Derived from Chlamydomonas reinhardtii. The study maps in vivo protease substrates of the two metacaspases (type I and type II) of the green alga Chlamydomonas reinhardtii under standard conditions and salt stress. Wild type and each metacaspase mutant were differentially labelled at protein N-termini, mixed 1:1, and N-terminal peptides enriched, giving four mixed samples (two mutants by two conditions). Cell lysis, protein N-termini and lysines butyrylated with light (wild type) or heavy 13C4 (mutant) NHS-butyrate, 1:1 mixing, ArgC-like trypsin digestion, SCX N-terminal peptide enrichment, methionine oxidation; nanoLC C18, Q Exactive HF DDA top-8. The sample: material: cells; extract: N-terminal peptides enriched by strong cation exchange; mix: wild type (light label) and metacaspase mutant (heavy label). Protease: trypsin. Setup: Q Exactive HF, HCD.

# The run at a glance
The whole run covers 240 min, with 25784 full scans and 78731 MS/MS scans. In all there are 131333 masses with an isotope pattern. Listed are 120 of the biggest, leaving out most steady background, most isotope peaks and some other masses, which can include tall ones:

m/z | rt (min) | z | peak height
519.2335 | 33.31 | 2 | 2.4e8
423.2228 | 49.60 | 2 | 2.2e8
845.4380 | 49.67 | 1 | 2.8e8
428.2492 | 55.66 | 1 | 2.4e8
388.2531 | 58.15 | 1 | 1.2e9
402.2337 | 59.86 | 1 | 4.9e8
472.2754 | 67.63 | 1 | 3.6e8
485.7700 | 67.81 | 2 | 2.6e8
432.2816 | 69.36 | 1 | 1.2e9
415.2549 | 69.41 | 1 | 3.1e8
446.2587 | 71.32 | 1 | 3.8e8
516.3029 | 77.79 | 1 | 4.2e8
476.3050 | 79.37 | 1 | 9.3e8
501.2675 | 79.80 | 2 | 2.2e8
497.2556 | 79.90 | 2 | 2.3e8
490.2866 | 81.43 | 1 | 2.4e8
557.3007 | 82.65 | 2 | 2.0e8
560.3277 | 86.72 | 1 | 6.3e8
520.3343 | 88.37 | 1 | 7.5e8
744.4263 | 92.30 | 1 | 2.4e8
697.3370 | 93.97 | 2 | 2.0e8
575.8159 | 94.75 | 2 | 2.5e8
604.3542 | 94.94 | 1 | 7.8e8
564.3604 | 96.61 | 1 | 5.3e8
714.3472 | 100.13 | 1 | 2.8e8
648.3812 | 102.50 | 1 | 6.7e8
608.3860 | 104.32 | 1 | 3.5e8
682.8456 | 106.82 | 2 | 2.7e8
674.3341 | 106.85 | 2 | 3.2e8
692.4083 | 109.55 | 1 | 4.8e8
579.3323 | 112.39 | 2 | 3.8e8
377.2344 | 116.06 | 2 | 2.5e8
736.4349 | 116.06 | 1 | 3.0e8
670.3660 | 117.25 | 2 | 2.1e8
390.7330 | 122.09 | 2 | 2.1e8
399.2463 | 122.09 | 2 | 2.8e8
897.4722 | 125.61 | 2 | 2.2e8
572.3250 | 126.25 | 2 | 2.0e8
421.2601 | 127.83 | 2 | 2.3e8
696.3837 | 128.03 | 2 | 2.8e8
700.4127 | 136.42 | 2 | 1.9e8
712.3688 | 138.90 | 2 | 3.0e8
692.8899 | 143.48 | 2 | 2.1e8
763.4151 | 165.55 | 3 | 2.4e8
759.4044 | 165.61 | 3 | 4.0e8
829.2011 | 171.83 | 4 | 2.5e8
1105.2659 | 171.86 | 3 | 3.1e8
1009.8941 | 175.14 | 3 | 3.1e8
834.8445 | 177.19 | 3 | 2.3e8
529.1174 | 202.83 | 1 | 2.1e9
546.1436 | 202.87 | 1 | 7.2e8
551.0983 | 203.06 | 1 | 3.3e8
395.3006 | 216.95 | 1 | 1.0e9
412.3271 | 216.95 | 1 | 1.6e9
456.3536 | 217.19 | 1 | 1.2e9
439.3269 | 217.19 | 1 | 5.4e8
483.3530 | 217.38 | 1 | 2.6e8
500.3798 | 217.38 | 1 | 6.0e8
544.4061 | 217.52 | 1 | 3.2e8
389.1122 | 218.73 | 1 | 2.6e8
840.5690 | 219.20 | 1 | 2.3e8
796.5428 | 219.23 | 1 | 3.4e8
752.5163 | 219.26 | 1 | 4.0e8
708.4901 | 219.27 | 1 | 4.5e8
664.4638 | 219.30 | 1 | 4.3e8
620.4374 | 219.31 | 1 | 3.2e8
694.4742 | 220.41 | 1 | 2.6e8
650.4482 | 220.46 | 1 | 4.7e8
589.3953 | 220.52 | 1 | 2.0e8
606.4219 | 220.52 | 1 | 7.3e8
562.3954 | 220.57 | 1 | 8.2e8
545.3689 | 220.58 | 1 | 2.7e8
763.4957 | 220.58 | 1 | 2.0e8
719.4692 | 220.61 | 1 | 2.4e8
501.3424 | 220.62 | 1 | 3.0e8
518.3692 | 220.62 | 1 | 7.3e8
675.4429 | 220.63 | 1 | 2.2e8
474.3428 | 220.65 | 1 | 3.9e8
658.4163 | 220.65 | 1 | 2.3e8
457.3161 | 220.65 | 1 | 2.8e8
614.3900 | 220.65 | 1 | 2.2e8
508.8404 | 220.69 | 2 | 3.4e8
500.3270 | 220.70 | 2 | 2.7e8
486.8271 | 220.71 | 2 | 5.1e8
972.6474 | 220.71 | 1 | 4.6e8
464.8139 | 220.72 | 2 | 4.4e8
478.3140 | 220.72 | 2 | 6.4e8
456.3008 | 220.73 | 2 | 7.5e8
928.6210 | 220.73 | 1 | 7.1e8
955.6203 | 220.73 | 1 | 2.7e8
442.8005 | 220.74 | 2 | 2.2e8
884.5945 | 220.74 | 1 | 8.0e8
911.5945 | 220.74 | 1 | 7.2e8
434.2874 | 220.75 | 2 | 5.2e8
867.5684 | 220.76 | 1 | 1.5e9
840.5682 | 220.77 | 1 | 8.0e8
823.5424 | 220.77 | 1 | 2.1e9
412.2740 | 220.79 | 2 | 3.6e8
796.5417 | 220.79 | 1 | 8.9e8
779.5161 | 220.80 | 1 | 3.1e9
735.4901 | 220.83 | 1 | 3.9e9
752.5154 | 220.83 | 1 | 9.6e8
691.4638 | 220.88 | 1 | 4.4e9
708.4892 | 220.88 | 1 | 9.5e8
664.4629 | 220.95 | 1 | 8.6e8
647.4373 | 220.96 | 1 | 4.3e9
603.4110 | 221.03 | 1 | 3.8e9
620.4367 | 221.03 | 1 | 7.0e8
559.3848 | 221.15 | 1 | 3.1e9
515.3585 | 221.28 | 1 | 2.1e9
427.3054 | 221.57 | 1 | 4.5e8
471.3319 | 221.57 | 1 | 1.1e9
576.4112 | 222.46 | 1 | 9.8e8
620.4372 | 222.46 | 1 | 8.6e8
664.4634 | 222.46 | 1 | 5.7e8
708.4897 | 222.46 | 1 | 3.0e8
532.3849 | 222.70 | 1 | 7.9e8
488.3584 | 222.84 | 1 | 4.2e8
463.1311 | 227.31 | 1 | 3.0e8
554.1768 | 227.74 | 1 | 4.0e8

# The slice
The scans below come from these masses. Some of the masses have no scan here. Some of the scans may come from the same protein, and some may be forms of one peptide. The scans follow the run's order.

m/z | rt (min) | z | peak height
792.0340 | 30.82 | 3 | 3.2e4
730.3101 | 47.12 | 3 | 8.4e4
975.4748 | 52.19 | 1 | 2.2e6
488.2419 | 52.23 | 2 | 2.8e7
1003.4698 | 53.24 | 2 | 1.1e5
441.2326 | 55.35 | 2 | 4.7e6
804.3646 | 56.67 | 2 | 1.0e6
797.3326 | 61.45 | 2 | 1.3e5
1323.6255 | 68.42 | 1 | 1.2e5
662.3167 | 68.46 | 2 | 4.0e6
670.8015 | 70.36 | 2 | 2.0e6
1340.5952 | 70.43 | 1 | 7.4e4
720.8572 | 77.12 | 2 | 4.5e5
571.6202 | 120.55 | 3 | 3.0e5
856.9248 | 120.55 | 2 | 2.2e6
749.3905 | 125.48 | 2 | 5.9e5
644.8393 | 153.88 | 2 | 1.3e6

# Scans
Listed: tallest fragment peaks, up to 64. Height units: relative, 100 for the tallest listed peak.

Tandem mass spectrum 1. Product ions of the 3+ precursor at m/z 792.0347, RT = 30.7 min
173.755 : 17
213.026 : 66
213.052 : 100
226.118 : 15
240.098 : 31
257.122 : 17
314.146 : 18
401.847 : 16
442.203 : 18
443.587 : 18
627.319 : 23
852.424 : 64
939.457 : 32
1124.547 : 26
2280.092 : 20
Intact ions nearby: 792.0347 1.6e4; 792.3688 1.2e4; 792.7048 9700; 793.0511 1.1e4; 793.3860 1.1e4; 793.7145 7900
Assignment: (-17.03)-QQQQQGQGQQQGQSPQGGSGPPR [uncertain]
Annotated peaks:
627.319 y7
852.424 y9
939.457 y10
1124.547 y12
240.098 b2
314.146 internal-QQG
442.203 internal-QQQG

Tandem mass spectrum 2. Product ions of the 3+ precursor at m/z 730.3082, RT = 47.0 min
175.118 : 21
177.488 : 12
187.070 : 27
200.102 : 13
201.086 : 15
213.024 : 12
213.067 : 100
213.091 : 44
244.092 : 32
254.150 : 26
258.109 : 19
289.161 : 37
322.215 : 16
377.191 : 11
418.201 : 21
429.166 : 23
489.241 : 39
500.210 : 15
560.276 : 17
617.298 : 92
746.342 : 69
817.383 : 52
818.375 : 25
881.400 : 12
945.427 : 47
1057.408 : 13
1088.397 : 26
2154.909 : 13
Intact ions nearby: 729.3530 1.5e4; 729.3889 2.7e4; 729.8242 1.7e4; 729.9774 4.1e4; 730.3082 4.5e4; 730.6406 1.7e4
Assignment: GGADGAAN(+0.98)GAADGAGEGAAEGAAEGGR via the M+1 peak [probable]
Annotated peaks:
175.118 y1
289.161 y3
418.201 y4
489.241 y5
560.276 y6
617.298 y7
746.342 y8
817.383 y9
945.427 y11
429.166 b6
500.210 b7
1057.408 b14
187.070 internal-AD
200.102 internal-GAA
201.086 internal-AE
244.092 internal-GAD
258.109 internal-AAN(+0.98)

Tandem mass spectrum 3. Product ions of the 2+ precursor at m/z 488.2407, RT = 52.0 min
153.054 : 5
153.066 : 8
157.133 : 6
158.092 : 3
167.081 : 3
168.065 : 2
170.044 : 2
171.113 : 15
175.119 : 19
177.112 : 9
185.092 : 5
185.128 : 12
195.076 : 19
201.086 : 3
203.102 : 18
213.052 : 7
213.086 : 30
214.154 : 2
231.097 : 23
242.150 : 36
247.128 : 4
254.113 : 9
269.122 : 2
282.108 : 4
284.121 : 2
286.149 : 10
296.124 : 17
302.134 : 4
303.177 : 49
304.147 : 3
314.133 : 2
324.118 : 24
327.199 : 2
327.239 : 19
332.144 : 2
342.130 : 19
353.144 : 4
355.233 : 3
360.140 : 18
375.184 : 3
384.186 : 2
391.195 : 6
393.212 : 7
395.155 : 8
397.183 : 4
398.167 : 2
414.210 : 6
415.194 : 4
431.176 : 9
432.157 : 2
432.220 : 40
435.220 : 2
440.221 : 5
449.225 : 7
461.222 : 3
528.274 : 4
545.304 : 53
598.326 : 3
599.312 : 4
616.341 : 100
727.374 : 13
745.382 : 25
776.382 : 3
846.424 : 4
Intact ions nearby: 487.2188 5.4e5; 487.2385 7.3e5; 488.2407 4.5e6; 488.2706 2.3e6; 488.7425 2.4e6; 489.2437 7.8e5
Assignment: (+42.01)-STEALEQR [secure]
Annotated peaks:
175.119 y1
303.177 y2
432.220 y3
545.304 y4
616.341 y5
745.382 y6
846.424 y7
231.097 b2
360.140 b3
431.176 b4
158.092 y1-NH3
286.149 y2-NH3
414.210 y3-H2O
415.194 y3-NH3
528.274 y4-NH3
598.326 y5-H2O
599.312 y5-NH3
727.374 y6-H2O
213.086 b2-H2O
342.130 b3-H2O
203.102 a2
332.144 a3
157.133 internal-AL-CO
185.128 internal-AL
201.086 internal-EA
302.134 internal-TEA

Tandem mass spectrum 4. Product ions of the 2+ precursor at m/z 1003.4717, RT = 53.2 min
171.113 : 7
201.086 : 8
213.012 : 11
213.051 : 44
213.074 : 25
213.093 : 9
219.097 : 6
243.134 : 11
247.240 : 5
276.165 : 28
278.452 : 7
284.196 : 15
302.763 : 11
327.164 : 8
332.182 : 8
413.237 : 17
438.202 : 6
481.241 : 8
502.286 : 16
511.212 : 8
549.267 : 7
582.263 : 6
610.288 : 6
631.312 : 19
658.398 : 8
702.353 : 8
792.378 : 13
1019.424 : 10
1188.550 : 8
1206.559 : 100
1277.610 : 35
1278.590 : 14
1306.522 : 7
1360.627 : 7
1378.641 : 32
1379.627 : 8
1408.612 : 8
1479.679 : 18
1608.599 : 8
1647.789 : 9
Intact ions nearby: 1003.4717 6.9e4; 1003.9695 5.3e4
Assignment: EATGPATTAPTTDATAGTDTR [probable]
Annotated peaks:
276.165 y2
549.267 y5
792.378 y8
1206.559 y12
1277.610 y13
1378.641 y14
1479.679 y15
1647.789 y17
201.086 b2
1188.550 y12-H2O
1360.627 y14-H2O
438.202 b5-H2O
610.288 b7-H2O
327.164 internal-ATGP

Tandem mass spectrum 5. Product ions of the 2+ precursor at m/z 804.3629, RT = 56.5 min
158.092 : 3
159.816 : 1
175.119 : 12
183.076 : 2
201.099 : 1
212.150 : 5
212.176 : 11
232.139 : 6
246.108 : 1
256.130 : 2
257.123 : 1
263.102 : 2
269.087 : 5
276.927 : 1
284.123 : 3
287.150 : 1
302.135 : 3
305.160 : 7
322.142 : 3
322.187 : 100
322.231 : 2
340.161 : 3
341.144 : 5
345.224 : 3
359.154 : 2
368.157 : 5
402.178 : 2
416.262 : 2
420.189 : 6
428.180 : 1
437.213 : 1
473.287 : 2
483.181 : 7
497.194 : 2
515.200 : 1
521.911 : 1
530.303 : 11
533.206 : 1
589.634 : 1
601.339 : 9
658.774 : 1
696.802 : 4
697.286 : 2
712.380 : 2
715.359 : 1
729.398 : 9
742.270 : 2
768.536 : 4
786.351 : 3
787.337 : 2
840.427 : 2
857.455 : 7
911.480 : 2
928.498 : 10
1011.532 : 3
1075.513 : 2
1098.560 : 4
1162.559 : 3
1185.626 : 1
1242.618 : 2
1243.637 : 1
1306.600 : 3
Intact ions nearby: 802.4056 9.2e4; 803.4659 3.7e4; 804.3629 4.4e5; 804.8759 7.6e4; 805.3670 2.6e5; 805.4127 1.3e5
Assignment: (+42.01)-SATGSSM(+15.99)AQQAGGALGR [probable]
Annotated peaks:
175.119 y1
232.139 y2
345.224 y3
416.262 y4
473.287 y5
530.303 y6
601.339 y7
729.398 y8
857.455 y9
928.498 y10
1162.559 y12
1306.600 y14
302.135 b3
359.154 b4
158.092 y1-NH3
840.427 y9-NH3
1011.532 y11-CH4SO
1098.560 y12-CH4SO
1242.618 y14-CH4SO
183.076 b2-H2O
284.123 b3-H2O
341.144 b4-H2O
428.180 b5-H2O
246.108 internal-TGS
257.123 internal-QAG

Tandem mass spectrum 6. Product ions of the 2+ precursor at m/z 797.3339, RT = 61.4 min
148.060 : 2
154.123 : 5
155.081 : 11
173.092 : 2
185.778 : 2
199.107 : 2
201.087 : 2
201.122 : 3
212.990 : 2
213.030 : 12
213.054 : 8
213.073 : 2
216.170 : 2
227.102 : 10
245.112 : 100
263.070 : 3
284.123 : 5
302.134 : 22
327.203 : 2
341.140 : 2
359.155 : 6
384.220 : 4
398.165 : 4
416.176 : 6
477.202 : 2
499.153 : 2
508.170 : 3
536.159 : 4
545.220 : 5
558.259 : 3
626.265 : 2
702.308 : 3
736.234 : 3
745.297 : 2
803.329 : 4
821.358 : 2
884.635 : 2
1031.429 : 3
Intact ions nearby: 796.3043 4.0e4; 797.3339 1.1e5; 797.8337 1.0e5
Assignment: VTIDM(+15.99)SGEAEEGGGPE [secure]
Annotated peaks:
148.060 y1
245.112 y2
302.134 y3
359.155 y4
416.176 y5
545.220 y6
745.297 y8
201.122 b2
227.102 y2-H2O
284.123 y3-H2O
341.140 y4-H2O
398.165 y5-H2O
558.259 b5-H2O
702.308 b7-H2O
1031.429 b10-H2O
155.081 internal-GP
173.092 internal-EA-CO
201.087 internal-EA
263.070 internal-DM(+15.99)
477.202 internal-TIDM(+15.99)

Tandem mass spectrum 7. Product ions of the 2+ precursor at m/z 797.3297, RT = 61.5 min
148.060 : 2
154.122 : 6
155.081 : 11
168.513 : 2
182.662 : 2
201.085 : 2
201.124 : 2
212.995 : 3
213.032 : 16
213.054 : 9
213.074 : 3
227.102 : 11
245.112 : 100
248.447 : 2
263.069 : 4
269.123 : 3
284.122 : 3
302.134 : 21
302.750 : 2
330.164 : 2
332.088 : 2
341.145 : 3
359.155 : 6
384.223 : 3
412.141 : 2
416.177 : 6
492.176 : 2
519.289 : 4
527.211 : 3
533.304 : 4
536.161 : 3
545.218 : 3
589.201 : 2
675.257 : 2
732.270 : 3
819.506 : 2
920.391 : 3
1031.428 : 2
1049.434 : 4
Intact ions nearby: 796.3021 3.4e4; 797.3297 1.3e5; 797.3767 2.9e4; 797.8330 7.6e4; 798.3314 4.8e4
Same precursor as scan 6 and at about the same time. Recurring here: that scan's b2, y1, y2, y3, y4, y5 and y6.
Assignment: VTIDM(+15.99)SGEAEEGGGPE [secure]
Annotated peaks:
148.060 y1
245.112 y2
302.134 y3
359.155 y4
416.177 y5
545.218 y6
201.124 b2
920.391 b9
1049.434 b10
227.102 y2-H2O
284.122 y3-H2O
341.145 y4-H2O
527.211 y6-H2O
1031.428 b10-H2O
155.081 internal-GP
201.085 internal-EA
263.069 internal-DM(+15.99)
269.123 internal-GGGP
330.164 internal-TID

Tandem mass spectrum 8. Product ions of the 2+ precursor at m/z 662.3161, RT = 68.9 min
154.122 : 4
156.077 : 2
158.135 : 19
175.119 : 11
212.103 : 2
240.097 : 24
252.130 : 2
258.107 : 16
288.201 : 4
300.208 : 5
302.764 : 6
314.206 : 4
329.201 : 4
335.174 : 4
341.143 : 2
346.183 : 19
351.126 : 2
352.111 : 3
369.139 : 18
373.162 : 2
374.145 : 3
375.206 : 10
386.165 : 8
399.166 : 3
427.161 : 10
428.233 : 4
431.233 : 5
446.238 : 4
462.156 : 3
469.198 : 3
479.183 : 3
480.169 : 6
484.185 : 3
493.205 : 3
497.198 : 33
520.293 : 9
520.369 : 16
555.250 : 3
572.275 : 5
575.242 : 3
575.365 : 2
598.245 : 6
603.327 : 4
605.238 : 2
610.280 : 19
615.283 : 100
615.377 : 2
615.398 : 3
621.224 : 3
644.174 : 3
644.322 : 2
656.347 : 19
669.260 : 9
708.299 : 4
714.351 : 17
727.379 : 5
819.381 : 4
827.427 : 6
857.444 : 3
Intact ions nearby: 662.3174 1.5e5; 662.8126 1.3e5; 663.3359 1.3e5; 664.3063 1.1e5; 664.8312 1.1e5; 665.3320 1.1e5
Assignment: (-17.03)-QQEQLVPGDNGR [secure]
Annotated peaks:
175.119 y1
346.183 y3
615.283 y6
714.351 y7
240.097 b2
369.139 b3
497.198 b4
610.280 b5
351.126 b3-H2O
352.111 b3-NH3
479.183 b4-H2O
480.169 b4-NH3
212.103 a2
341.143 a3
258.107 internal-QE
386.165 internal-QEQ

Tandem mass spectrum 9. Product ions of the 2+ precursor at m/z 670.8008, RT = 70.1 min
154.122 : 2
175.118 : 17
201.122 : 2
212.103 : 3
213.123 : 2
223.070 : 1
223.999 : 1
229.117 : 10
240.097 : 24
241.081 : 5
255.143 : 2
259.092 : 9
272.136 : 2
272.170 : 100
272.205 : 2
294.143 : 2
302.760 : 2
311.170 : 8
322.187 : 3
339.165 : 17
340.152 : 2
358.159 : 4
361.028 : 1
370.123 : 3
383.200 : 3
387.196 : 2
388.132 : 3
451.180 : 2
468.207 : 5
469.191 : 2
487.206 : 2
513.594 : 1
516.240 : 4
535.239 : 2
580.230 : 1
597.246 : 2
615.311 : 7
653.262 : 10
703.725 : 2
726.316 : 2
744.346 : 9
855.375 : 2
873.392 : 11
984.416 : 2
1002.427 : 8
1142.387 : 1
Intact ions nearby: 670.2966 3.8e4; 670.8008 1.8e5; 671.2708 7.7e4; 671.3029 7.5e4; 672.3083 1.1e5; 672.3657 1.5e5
Assignment: (-17.03)-QQVEEEVEDPR [secure]
Annotated peaks:
175.118 y1
272.170 y2
387.196 y3
516.240 y4
615.311 y5
744.346 y6
873.392 y7
1002.427 y8
240.097 b2
339.165 b3
468.207 b4
597.246 b5
255.143 y2-NH3
855.375 y7-H2O
984.416 y8-H2O
223.070 b2-NH3
451.180 b4-NH3
212.103 a2
311.170 a3
201.122 internal-VE-CO
229.117 internal-VE
241.081 internal-EE-H2O
259.092 internal-EE
358.159 internal-VEE
370.123 internal-EEE-H2O
388.132 internal-EEE

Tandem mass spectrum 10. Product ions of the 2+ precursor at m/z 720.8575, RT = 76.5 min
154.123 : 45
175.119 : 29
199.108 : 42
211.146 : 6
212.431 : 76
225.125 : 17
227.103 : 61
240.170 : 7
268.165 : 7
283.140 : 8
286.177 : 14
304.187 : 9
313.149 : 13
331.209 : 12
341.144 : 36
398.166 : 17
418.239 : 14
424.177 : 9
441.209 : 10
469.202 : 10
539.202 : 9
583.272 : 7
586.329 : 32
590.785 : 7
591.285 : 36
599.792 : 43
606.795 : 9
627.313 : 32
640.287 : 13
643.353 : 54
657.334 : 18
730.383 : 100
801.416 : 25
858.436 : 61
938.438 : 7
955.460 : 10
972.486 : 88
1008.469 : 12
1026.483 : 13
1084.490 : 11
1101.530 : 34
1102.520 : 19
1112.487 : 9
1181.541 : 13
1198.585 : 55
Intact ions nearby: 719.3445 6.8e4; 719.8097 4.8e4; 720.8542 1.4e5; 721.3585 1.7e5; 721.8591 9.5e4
Assignment: (+42.01)-SLPENGASGPASGVR [secure]
Annotated peaks:
175.119 y1
331.209 y3
418.239 y4
586.329 y6
643.353 y7
730.383 y8
801.416 y9
858.436 y10
972.486 y11
1101.530 y12
1198.585 y13
599.792 y13^2
583.272 b5
640.287 b6
955.460 y11-NH3
1084.490 y12-NH3
1181.541 y13-NH3
590.785 y13-H2O^2
591.285 y13-NH3^2
225.125 b2-H2O
199.108 internal-PE-CO
211.146 internal-LP
227.103 internal-PE
313.149 internal-ASGP
341.144 internal-PEN
398.166 internal-PENG
469.202 internal-PENGA

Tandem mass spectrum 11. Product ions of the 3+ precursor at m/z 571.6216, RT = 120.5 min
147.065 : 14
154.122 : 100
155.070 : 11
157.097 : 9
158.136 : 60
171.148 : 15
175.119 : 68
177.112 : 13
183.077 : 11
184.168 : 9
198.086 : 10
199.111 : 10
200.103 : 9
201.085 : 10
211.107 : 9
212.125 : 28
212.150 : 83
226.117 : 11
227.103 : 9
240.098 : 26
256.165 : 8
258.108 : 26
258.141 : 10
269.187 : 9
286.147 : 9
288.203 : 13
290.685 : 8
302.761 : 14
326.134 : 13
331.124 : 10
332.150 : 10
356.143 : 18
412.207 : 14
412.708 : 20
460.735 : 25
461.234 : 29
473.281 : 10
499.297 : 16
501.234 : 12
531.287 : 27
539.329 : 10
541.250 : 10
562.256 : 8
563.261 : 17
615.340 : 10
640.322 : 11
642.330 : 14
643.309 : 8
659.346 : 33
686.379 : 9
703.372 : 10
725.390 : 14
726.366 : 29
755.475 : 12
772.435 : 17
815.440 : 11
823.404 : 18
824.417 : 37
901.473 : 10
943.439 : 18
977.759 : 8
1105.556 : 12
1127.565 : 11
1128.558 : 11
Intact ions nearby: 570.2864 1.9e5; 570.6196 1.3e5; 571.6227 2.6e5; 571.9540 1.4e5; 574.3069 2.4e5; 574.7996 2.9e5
Assignment: (+42.01)-ASGLQSPEELQENLR [secure]
Annotated peaks:
175.119 y1
288.203 y2
531.287 y4
659.346 y5
772.435 y6
901.473 y7
1127.565 y9
201.085 b2
258.108 b3
183.077 b2-H2O
240.098 b3-H2O
356.143 internal-PEE

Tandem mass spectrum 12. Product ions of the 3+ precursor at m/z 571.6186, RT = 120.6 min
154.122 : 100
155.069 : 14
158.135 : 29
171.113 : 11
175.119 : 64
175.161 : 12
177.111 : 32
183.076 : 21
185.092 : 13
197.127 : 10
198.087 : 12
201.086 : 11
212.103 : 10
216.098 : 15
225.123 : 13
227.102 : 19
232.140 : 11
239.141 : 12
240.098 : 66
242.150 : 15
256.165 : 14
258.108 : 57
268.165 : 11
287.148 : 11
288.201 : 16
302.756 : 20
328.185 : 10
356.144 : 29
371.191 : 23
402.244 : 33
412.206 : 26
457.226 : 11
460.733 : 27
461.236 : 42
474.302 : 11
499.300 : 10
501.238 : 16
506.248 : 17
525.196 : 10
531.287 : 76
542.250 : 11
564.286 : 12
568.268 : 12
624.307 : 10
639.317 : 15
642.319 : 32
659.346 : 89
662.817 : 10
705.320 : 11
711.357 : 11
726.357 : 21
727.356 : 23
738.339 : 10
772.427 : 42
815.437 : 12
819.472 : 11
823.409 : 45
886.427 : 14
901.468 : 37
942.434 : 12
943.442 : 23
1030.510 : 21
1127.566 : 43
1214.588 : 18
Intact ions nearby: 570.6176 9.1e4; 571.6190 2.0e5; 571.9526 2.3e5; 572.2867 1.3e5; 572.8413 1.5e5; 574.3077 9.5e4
Same precursor as scan 11 and at about the same time. Recurring here: that scan's b3, y1, y2, y4, y5, y6, y7 and y9.
Assignment: (+42.01)-ASGLQSPEELQENLR [secure]
Annotated peaks:
175.119 y1
288.201 y2
402.244 y3
531.287 y4
659.346 y5
772.427 y6
901.468 y7
1030.510 y8
1127.566 y9
564.286 y9^2
1214.588 y10
201.086 b2
258.108 b3
371.191 b4
642.319 y5-NH3
183.076 b2-H2O
240.098 b3-H2O
568.268 b6-H2O
171.113 internal-GL
185.092 internal-SP
198.087 internal-QS-H2O
216.098 internal-QS
227.102 internal-PE
242.150 internal-LQ
356.144 internal-PEE

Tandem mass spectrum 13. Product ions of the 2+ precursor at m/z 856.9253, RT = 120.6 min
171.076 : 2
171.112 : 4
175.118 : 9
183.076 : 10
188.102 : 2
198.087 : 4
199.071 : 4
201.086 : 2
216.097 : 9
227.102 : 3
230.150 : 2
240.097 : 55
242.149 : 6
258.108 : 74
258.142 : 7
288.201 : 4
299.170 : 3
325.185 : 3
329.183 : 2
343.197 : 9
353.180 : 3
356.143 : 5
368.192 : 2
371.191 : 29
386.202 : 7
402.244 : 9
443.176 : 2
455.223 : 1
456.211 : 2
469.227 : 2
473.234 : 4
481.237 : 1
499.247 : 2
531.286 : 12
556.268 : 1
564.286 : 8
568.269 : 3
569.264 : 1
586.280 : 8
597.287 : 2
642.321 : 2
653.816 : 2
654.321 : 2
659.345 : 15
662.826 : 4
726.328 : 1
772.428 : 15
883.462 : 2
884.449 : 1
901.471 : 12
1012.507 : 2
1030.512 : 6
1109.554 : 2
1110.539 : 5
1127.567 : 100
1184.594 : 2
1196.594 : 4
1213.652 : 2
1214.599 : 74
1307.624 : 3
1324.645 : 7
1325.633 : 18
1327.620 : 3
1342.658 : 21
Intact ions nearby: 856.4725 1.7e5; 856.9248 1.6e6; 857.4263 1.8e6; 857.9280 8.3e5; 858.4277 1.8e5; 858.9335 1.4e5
Same neutral mass as scan 12, in a different charge state and at about the same time. Recurring here: that scan's y4, y5, y6, y7, y8, y9, y9^2 and y10.
Assignment: (+42.01)-ASGLQSPEELQENLR [secure]
Annotated peaks:
175.118 y1
288.201 y2
402.244 y3
531.286 y4
659.345 y5
772.428 y6
901.471 y7
1030.512 y8
1127.567 y9
564.286 y9^2
1214.599 y10
1342.658 y11
201.086 b2
258.108 b3
371.191 b4
499.247 b5
586.280 b6
642.321 y5-NH3
883.462 y7-H2O
884.449 y7-NH3
1012.507 y8-H2O
1109.554 y9-H2O
1110.539 y9-NH3
1196.594 y10-H2O
1324.645 y11-H2O
1325.633 y11-NH3
662.826 y11-H2O^2
183.076 b2-H2O
240.097 b3-H2O
353.180 b4-H2O
481.237 b5-H2O
568.269 b6-H2O
343.197 a4
171.112 internal-GL
188.102 internal-QS-CO
198.087 internal-QS-H2O
216.097 internal-QS
227.102 internal-PE
242.149 internal-LQ
258.142 internal-SGL
299.170 internal-GLQ
329.183 internal-LQS
356.143 internal-PEE
386.202 internal-SGLQ
443.176 internal-SPEE
469.227 internal-PEEL
597.287 internal-PEELQ
726.328 internal-PEELQE

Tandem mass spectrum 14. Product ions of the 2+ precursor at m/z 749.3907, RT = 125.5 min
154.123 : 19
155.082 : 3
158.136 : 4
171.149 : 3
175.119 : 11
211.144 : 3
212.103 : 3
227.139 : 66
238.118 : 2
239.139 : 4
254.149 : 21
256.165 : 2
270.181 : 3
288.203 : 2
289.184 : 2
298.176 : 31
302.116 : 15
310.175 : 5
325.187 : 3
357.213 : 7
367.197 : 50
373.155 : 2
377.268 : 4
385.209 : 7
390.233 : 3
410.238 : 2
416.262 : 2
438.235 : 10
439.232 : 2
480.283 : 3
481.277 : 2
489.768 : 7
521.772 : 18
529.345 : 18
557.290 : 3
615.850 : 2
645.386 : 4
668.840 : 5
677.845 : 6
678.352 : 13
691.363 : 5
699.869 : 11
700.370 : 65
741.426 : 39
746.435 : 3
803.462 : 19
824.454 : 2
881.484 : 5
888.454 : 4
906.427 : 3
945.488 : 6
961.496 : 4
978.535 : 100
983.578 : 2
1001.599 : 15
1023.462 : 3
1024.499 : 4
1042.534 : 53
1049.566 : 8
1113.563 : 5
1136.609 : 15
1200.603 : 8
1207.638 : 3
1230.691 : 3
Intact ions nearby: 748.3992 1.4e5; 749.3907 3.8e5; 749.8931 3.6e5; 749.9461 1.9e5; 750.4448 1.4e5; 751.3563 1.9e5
Assignment: (+42.01)-ALASAPGM(+15.99)PDLQLR [secure]
Annotated peaks:
175.119 y1
288.203 y2
416.262 y3
529.345 y4
741.426 y6
888.454 y7
945.488 y8
1042.534 y9
521.772 y9^2
1113.563 y10
557.290 y10^2
1200.603 y11
227.139 b2
298.176 b3
385.209 b4
881.484 y8-CH4SO
978.535 y9-CH4SO
489.768 y9-CH4SO^2
1049.566 y10-CH4SO
1136.609 y11-CH4SO
1207.638 y12-CH4SO
367.197 b4-H2O
438.235 b5-H2O
270.181 a3
357.213 a4
155.082 internal-PG
302.116 internal-PGM(+15.99)
373.155 internal-APGM(+15.99)

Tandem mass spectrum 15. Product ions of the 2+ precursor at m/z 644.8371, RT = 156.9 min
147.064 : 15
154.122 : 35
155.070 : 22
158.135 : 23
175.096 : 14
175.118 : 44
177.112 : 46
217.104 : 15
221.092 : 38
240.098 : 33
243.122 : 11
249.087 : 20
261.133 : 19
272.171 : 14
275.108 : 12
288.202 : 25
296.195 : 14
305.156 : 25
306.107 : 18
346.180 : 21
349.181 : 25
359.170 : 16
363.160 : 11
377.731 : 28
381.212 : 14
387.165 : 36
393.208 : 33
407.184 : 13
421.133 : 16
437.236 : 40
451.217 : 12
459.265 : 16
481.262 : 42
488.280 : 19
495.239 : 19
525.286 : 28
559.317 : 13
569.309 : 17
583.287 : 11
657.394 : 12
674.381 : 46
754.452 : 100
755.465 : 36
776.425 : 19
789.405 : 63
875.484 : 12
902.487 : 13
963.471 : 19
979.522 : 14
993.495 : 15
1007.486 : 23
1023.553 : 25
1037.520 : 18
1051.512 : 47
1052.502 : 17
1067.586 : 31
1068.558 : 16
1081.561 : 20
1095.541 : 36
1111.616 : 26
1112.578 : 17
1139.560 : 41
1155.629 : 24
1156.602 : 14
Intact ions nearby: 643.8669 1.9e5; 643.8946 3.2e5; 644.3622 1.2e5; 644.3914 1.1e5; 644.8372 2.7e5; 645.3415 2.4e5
Assignment: (-17.03)-QQFLDSVAELR [probable]
Annotated peaks:
175.118 y1
288.202 y2
488.280 y4
674.381 y6
789.405 y7
902.487 y8
525.286 y9^2
240.098 b2
387.165 b3
359.170 a3

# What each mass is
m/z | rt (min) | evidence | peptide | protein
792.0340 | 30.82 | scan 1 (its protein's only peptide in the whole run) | (-17.03)-QQQQQGQGQQQGQSPQGGSGPPR (uncertain) | JmjC domain-containing protein (A0A2K3CSE4), if the peptide is right (rests on one peptide)
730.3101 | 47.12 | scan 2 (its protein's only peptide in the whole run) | GGADGAAN(+0.98)GAADGAGEGAAEGAAEGGR via the M+1 peak | DNA/RNA-binding protein Alba-like domain-containing protein (A0A2K3DFH7) (rests on one peptide)
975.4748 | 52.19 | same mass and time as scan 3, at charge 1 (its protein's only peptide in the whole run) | (+42.01)-STEALEQR | Proton pump-interactor 1 (A0A2K3DYI3) (rests on one peptide)
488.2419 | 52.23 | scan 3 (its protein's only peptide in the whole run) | (+42.01)-STEALEQR | Proton pump-interactor 1 (A0A2K3DYI3) (rests on one peptide)
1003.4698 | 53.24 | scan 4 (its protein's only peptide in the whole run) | EATGPATTAPTTDATAGTDTR | Senescence domain-containing protein (A0A2K3DTH6) (rests on one peptide)
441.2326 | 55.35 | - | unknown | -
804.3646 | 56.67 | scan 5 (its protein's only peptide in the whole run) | (+42.01)-SATGSSM(+15.99)AQQAGGALGR | Peptidase M50 domain-containing protein (A0A2K3E387) (rests on one peptide)
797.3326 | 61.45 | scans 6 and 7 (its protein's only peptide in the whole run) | VTIDM(+15.99)SGEAEEGGGPE | Tr-type G domain-containing protein (A0A2K3DFE5) (rests on one peptide)
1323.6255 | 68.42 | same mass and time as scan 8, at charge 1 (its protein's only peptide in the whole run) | (-17.03)-QQEQLVPGDNGR | NADH:ubiquinone reductase (non-electrogenic) (A0A2K3DS00) (rests on one peptide)
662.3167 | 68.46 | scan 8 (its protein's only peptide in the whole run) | (-17.03)-QQEQLVPGDNGR | NADH:ubiquinone reductase (non-electrogenic) (A0A2K3DS00) (rests on one peptide)
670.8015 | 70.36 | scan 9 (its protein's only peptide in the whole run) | (-17.03)-QQVEEEVEDPR | Plastid lipid-associated protein/fibrillin conserved domain-containing protein (A0A2K3DJF7) (rests on one peptide)
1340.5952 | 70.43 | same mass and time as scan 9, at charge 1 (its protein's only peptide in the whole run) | (-17.03)-QQVEEEVEDPR | Plastid lipid-associated protein/fibrillin conserved domain-containing protein (A0A2K3DJF7) (rests on one peptide)
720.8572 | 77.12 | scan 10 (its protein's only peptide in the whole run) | (+42.01)-SLPENGASGPASGVR | UDENN domain-containing protein (A0A2K3CYX7) (rests on one peptide)
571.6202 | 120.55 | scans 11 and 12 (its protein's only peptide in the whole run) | (+42.01)-ASGLQSPEELQENLR | Survival of motor neuron-related-splicing factor 30 (A0A2K3E2P1) (rests on one peptide)
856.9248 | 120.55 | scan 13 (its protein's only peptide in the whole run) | (+42.01)-ASGLQSPEELQENLR | Survival of motor neuron-related-splicing factor 30 (A0A2K3E2P1) (rests on one peptide)
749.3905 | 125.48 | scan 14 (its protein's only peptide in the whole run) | (+42.01)-ALASAPGM(+15.99)PDLQLR | Protein FAM184A/B N-terminal domain-containing protein (A0A2K3D349) (rests on one peptide)
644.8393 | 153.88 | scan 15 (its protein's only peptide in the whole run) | (-17.03)-QQFLDSVAELR | Uncharacterized protein (A0A2K3DPD0) (rests on one peptide)